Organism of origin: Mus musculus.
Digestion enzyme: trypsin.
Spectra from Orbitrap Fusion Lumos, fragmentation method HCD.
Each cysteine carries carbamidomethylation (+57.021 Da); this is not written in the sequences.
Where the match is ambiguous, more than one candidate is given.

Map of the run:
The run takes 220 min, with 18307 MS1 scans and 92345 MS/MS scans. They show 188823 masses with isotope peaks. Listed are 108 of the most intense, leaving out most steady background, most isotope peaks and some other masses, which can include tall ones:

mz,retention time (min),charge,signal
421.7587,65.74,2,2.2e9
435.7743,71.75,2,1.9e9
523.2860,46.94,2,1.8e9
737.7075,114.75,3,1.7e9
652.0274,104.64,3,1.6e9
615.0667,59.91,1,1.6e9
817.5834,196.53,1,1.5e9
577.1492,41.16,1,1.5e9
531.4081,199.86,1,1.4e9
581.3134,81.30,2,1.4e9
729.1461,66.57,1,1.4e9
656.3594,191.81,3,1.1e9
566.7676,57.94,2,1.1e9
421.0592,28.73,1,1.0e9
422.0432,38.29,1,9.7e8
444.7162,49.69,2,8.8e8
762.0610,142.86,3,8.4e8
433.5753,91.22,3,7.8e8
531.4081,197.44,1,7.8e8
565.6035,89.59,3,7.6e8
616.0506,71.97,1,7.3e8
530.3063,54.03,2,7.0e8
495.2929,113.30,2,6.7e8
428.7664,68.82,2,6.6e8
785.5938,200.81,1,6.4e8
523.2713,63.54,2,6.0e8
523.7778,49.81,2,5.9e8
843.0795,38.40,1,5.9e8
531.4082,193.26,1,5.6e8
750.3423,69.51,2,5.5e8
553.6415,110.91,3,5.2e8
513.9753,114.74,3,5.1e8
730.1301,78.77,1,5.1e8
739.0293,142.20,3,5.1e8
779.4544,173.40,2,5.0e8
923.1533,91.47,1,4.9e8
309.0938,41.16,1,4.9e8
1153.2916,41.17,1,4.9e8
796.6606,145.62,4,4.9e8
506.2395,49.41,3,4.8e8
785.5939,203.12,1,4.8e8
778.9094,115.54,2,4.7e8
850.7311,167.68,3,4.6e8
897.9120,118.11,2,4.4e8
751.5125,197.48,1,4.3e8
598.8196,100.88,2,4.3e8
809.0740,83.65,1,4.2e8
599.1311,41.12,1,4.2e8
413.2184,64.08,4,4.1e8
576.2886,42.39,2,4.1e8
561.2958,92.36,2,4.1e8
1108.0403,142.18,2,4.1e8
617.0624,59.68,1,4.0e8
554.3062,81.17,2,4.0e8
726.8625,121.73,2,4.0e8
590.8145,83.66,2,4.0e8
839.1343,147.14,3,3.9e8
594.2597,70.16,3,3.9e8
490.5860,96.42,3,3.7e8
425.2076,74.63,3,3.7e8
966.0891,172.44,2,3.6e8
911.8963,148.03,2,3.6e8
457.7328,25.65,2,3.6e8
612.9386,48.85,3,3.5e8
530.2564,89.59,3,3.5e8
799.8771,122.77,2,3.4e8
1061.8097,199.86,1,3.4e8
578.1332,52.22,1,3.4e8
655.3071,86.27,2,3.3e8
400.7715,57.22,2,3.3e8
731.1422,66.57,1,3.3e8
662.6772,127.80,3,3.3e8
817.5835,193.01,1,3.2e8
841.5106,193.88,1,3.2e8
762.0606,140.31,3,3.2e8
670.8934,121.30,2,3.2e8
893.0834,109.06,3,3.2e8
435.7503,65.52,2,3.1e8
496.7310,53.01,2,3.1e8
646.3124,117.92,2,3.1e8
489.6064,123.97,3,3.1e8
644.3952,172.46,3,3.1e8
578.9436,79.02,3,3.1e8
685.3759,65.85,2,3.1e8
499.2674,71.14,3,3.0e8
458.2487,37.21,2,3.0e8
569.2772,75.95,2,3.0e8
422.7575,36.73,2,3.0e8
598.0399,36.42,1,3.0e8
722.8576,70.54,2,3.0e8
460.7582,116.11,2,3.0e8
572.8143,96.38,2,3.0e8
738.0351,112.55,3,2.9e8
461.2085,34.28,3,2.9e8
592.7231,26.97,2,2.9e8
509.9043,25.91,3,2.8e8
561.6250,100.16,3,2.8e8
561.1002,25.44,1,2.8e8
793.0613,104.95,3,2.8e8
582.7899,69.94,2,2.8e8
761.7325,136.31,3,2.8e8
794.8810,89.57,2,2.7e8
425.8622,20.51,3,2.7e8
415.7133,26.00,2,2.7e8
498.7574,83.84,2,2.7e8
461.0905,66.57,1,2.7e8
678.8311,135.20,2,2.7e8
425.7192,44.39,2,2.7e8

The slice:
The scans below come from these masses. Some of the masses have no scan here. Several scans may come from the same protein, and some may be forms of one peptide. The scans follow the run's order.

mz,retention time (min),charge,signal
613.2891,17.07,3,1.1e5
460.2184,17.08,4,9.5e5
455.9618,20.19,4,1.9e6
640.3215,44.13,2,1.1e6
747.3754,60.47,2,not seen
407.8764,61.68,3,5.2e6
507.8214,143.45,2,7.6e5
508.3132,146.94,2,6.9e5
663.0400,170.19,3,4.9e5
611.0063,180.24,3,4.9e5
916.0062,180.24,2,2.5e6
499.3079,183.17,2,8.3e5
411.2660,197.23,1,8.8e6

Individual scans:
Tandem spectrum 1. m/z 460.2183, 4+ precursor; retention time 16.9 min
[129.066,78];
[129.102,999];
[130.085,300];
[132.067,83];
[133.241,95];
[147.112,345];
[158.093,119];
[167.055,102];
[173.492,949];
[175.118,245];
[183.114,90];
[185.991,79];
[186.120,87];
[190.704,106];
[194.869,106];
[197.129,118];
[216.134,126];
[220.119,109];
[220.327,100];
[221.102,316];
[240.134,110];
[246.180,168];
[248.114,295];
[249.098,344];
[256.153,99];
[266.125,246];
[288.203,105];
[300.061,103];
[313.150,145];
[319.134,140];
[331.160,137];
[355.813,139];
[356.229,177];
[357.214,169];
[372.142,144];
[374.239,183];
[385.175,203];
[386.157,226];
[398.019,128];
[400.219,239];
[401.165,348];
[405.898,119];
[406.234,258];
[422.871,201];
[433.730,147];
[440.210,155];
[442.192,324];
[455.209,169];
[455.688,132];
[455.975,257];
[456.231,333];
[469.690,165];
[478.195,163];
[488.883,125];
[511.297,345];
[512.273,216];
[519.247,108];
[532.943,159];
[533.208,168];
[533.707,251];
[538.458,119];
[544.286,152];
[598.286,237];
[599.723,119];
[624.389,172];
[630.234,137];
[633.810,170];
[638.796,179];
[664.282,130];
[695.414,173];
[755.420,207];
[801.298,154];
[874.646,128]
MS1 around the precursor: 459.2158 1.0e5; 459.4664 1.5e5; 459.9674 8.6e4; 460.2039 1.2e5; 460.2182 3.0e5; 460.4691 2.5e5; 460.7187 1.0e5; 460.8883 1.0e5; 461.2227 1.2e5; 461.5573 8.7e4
Matched peaks:
129.102 y1-H2O
147.112 y1
511.297 y4
249.098 b2-NH3
130.085 y1-NH3
248.114 b2-H2O
533.707 b9-NH3++
266.125 b2
386.157 b3-NH3
755.420 y6
385.175 b3-H2O
374.239 y3
356.229 y3-H2O
624.389 y5
357.214 y3-NH3
246.180 y2
533.208 b9-H2O++
478.195 b8++
801.298 b7-NH3
433.730 y7-NH3++
319.134 b8+++
630.234 b5-NH3
664.282 b11++
488.883 b12+++
256.153 y4++
Peptide candidates:
1. QHHEDGNHQMLHQVK (confidence 0.99)

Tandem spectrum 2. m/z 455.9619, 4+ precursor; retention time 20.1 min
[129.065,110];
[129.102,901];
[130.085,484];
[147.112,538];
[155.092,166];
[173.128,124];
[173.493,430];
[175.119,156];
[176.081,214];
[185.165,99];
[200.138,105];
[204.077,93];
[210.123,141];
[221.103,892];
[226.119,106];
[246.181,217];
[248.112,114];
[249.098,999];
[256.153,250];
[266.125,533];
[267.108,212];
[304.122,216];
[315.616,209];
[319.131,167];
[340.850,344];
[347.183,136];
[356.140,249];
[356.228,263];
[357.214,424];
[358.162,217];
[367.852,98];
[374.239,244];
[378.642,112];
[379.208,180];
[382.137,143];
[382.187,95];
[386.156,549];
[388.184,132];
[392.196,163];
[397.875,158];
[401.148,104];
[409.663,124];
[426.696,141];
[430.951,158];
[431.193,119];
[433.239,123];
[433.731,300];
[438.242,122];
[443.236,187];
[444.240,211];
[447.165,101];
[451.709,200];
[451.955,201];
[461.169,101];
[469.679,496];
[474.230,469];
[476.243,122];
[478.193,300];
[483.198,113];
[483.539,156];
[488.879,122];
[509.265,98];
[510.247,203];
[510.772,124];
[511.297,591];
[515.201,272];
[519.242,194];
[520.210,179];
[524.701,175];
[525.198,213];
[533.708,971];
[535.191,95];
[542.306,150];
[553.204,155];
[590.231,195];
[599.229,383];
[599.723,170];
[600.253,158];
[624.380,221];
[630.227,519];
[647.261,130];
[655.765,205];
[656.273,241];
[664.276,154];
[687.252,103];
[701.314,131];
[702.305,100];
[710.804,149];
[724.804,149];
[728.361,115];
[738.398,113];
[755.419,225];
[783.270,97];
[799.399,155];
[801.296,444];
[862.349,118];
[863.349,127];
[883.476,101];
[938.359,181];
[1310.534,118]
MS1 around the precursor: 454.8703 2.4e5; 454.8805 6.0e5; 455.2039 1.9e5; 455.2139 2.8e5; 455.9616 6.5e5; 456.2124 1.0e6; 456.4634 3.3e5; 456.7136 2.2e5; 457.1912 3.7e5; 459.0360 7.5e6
Relative to scan 1, the neutral mass is about 17.03 Da lighter. Recurring here: that scan's y1, y2, y3, y4, y4++, y5 and y6. Moved by the same mass, divided by the ion's charge: that scan's b2 to 249.098, b8++ to 469.679, b11++ to 655.765, b12+++ to 483.198.
Matched peaks:
249.098 b2
533.708 b9++
129.102 y1-H2O
221.103 a2
511.297 y4
386.156 b3
147.112 y1
266.125 int HQ
630.227 b5
469.679 b8++
130.085 y1-NH3
801.296 b7
357.214 y3-NH3
599.229 b10++
340.850 y8+++
433.731 y7-NH3++
515.201 b4
356.228 y3-H2O
256.153 y4++
356.140 b9+++
374.239 y3
656.273 b11++ isotope
755.419 y6
624.380 y5
358.162 a3
246.181 y2
525.198 b9-NH3++
267.108 int HE
315.616 b5++
655.765 b11++
510.247 int HQML
451.955 precursor-NH3++++ isotope
451.709 precursor-NH3++++
590.231 b10-H2O++
938.359 b8
379.208 int LHQ
524.701 b9-H2O++
397.875 y10+++
382.137 int HED
647.261 b11-NH3++
510.772 y8++
1310.534 b11
483.198 b12+++
738.398 y6-NH3
401.148 b7++
687.252 b6
461.169 b8-NH3++
883.476 y7
783.270 b7-H2O
382.187 int MLH
Peptide candidates:
1. [Gln->pyro-Glu]-QHHEDGNHQMLHQVK (confidence 0.99)

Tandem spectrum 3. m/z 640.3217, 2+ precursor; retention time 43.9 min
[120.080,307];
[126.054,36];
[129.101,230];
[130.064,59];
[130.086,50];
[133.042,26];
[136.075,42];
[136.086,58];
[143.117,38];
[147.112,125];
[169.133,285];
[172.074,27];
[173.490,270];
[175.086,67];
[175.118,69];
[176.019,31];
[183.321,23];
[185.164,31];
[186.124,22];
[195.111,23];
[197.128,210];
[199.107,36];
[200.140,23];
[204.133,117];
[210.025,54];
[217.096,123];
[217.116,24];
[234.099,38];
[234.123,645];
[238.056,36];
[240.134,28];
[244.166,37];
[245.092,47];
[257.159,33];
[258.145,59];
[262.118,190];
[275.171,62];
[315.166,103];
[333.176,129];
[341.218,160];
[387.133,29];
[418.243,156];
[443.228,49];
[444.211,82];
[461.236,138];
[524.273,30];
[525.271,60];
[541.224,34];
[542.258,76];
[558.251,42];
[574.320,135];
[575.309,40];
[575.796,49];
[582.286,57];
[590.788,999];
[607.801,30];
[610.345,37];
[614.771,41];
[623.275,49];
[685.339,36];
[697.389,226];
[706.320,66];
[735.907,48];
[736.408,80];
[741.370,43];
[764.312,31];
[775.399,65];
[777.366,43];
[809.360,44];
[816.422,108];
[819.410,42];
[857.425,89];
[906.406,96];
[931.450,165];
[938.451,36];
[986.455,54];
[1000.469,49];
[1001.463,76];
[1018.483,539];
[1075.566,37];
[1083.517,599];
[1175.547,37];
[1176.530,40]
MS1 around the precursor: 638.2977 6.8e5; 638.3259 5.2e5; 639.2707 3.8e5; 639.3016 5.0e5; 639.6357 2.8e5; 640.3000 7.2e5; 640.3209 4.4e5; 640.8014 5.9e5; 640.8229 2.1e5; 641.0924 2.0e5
Matched peaks:
590.788 y10++
1083.517 y9
169.133 a2
129.101 y1-H2O
697.389 y6
197.128 b2
147.112 y1
857.425 y7
542.258 y9++
275.171 y2
258.145 y2-NH3
986.455 y8
130.086 y1-NH3
777.366 b7
257.159 y2-H2O
387.133 int PEC
133.042 immonium C(cam)
Peptide candidates:
1. VPPECPPVEQK (confidence 0.99)
Probable co-eluting peptide: NFSDNQLQEGK (2+, m/z 640.30): y2 204.133, b2 262.118, y3 333.176, y4 461.236, y5 574.320, y7 816.422, y8 931.450, y9 1018.483

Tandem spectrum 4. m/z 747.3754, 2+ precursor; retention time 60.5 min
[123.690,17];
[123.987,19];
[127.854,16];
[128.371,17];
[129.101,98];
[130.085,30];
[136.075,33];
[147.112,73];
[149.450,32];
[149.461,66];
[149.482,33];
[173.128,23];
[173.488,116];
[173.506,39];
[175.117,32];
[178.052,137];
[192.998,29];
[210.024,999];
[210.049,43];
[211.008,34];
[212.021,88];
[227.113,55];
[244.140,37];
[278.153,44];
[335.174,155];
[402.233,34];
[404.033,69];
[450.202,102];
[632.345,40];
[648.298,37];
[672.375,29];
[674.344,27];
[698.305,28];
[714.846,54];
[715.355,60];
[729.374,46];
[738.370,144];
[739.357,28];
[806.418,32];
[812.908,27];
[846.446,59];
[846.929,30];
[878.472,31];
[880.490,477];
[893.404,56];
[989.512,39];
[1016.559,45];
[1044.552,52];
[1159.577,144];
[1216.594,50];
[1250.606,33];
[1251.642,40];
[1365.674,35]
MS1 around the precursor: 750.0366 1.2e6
Matched peaks:
335.174 y3
1159.577 b11
738.370 precursor-H2O++
450.202 y4
129.101 y1-H2O
147.112 y1
846.446 b8
893.404 y9
227.113 b2-NH3
1044.552 b10
1216.594 b12
278.153 y2
648.298 y6
244.140 b2
1250.606 y12
130.085 y1-NH3
672.375 b6
Peptide candidates:
1. SRPFIASSPTN[Deamidated]GMK (confidence 0.99)

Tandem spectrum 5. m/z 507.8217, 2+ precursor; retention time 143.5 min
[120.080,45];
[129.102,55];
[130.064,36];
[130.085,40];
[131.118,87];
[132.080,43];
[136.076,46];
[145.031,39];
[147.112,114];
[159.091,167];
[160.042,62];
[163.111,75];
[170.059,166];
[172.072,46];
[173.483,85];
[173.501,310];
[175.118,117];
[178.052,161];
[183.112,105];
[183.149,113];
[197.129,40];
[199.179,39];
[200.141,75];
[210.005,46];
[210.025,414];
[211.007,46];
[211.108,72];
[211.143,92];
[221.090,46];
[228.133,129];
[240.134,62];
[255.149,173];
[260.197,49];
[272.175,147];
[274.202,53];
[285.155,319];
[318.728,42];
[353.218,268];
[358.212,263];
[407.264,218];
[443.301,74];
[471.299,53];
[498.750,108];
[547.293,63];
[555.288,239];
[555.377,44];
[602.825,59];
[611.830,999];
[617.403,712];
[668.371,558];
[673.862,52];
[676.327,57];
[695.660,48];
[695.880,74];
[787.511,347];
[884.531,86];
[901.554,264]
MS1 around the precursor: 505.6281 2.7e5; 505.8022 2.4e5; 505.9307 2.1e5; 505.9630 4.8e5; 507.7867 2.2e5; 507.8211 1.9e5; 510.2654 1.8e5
Matched peaks:
617.403 y5
787.511 y7
285.155 b3
901.554 y8
358.212 int PIF
407.264 y3
228.133 b2
147.112 y1
884.531 y8-NH3
200.141 a2
211.108 b2-NH3
129.102 y1-H2O
471.299 int LPIF
260.197 y2
120.080 immonium F
130.085 y1-NH3
Peptide candidates:
1. INGLPIFLK (confidence 0.99)

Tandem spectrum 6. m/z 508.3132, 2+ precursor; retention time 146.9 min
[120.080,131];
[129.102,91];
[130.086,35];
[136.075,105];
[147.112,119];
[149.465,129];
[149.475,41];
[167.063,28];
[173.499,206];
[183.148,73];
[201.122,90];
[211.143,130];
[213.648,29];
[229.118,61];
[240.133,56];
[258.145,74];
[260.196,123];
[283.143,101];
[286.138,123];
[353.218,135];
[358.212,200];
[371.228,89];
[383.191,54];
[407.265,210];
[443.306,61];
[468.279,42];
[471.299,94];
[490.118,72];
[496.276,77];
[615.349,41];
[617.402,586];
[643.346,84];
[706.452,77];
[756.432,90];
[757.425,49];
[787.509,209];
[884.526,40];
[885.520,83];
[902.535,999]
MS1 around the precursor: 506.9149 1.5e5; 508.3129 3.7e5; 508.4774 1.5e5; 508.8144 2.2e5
Against scan 5, this peptide measures about 0.98 Da heavier. Shared peaks include scan 5's y1, y2, y3, y5 and y7. Moved by the same mass: that scan's b2 to 229.118, b3 to 286.138, y8 to 902.535.
Matched peaks:
902.535 y8
617.402 y5
407.265 y3
787.509 y7
358.212 int PIF
120.080 immonium F
211.143 int LP
260.196 y2
286.138 b3
147.112 y1
471.299 int LPIF
129.102 y1-H2O
201.122 a2
756.432 b7
885.520 y8-NH3
496.276 b5
258.145 a3
183.148 int LP-CO
229.118 b2
383.191 int N[Deamidated]GLP
468.279 a5
130.086 y1-NH3
Peptide candidates:
1. IN[Deamidated]GLPIFLK (confidence 0.99)

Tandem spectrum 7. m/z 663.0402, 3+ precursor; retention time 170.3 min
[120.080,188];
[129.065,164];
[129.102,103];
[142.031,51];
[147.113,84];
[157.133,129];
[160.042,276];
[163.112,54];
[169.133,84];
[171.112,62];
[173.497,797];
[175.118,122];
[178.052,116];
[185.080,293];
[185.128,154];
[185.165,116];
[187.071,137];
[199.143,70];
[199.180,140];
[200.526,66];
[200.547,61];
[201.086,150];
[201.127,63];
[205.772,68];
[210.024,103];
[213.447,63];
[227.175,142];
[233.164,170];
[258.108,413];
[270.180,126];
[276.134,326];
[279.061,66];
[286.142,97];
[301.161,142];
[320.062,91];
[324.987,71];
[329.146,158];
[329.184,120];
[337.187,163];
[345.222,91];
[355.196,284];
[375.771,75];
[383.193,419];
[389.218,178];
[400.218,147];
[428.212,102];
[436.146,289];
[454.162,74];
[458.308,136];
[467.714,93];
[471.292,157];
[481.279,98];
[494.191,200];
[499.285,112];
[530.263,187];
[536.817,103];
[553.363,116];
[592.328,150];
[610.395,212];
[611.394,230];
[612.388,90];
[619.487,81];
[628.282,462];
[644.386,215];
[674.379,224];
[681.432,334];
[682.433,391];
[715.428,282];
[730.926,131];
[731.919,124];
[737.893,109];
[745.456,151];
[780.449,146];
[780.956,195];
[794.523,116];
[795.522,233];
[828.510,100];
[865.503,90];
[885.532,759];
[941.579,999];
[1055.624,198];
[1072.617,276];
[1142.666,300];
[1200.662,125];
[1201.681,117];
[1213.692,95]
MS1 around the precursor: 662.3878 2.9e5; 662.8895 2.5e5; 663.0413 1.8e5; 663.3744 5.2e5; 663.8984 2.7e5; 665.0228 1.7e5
Matched peaks:
941.579 y8
258.108 b3
1072.617 y9
674.379 y11++
780.956 y13++ isotope
120.080 immonium F
389.218 int LFQ
129.065 b2
329.146 b4
471.292 y8++
745.456 y6
592.328 y10-NH3++
400.218 a5
780.449 y13++
730.926 y12++
270.180 int AVV
1200.662 y10
175.118 y1
536.817 y9++
428.212 b5
865.503 y15++
Peptide candidates:
1. AGEAVVLFQMPVSELLKR (confidence 0.99)
Probable co-eluting peptide: IASGLGLAWIIGR (2+, m/z 663.90): b2 185.128, b4 329.184, y3 345.222, y4 458.308, b6 499.285, y5 644.386, y6 715.428, y7 828.510, y8 885.532, y11 1142.666

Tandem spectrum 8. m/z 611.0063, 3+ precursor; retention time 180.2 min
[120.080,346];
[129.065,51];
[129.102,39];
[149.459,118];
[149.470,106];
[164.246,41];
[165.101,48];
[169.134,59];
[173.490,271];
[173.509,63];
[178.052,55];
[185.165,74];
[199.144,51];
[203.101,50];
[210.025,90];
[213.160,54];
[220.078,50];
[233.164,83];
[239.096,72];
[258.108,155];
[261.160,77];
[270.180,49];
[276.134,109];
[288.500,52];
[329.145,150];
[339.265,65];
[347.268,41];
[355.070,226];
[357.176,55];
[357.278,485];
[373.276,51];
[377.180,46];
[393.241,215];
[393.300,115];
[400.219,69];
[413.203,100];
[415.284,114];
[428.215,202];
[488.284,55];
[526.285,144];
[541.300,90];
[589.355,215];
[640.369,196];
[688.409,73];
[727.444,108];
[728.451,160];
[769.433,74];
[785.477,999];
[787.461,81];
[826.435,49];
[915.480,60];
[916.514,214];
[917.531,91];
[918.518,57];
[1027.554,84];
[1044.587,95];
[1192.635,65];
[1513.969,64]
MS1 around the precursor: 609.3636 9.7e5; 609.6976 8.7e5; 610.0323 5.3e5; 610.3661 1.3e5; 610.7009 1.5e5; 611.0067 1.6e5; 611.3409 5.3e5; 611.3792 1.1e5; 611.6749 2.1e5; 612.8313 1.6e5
Relative to scan 7, this peptide measures about 156.10 Da lighter. Recurring here: scan 7's b2, b3, b4 and b5. Moved by the same mass, divided by the ion's charge: scan 7's y6 to 589.355 (y5 here), y8 to 785.477 (y7 here), y8++ to 393.241 (y7++ here), y9 to 916.514 (y8 here), y15++ to 787.461 (y14++ here).
Matched peaks:
785.477 y7
120.080 immonium F
393.241 y7++
589.355 y5
916.514 y8
428.215 b5
640.369 b7
258.108 b3
329.145 b4
526.285 int PVSEL
276.134 int FQ
413.203 int PVSE
1044.587 y9
1027.554 y9-NH3
233.164 int LF-CO
787.461 y14++
261.160 int LF
185.165 int VL-CO
769.433 b8-H2O
400.219 a5
915.480 b9
488.284 int VLFQ
357.176 int GEAV
213.160 int VL
373.276 y3
199.144 int VV
129.065 b2
270.180 int AVV
129.102 y1-H2O
Peptide candidates:
1. AGEAVVLFQMPVSELLK (confidence 0.99)

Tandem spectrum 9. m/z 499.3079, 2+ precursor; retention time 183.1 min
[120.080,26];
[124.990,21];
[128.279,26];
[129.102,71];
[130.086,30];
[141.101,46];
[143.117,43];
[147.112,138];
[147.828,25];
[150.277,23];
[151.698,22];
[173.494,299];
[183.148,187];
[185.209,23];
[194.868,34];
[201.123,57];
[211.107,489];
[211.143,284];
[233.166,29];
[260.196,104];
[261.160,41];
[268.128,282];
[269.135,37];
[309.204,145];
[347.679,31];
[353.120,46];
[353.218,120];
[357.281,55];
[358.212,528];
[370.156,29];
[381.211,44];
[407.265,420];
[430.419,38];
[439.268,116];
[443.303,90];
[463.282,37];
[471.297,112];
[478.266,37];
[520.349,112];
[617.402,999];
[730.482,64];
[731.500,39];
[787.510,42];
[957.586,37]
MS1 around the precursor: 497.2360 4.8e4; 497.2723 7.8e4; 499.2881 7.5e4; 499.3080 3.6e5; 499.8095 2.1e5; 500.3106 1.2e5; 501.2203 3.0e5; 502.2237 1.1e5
Relative to scan 5, this peptide measures about 17.03 Da lighter. Recurring here: that scan's y1, y2, y3, y5 and y7. Shifted by that mass: scan 5's b2 to 211.107, b3 to 268.128.
Matched peaks:
617.402 y5
358.212 int PIF
211.107 b2
407.265 y3
211.143 int LP
268.128 b3
183.148 int LP-CO
309.204 y5++
147.112 y1
353.218 a4
471.297 int LPIF
520.349 y4
260.196 y2
129.102 y1-H2O
730.482 y6
381.211 b4
787.510 y7
261.160 int IF
478.266 b5
130.086 y1-NH3
233.166 int IF-CO
120.080 immonium F
Peptide candidates:
1. IN[Ammonia-loss]GLPIFLK (confidence 0.75)

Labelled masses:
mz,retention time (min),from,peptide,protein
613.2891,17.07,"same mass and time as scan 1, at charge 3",QHHEDGNHQMLHQVK,Manba
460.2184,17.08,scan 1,QHHEDGNHQMLHQVK,Manba
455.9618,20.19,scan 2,[Gln->pyro-Glu]-QHHEDGNHQMLHQVK,Manba
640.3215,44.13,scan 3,VPPECPPVEQK,Manba
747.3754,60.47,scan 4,SRPFIASSPTN[Deamidated]GMK,Manba
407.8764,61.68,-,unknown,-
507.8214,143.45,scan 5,INGLPIFLK,Manba
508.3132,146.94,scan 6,IN[Deamidated]GLPIFLK,Manba
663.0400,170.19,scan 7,AGEAVVLFQMPVSELLKR,Manba
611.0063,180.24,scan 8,AGEAVVLFQMPVSELLK,Manba
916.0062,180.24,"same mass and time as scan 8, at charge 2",AGEAVVLFQMPVSELLK,Manba
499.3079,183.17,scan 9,IN[Ammonia-loss]GLPIFLK (uncertain),"Manba, if the peptide is right"
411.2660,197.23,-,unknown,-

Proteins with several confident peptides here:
- Scans 1, 2, 3, 4, 5, 6, 7 and 8: 6 peptides of Beta-mannosidase (Manba, Q8K2I4). These scans cover residues 163-173, 345-353, 499-512, 586-600 and 743-760 of its 879 residues. Scan 9 may belong here too.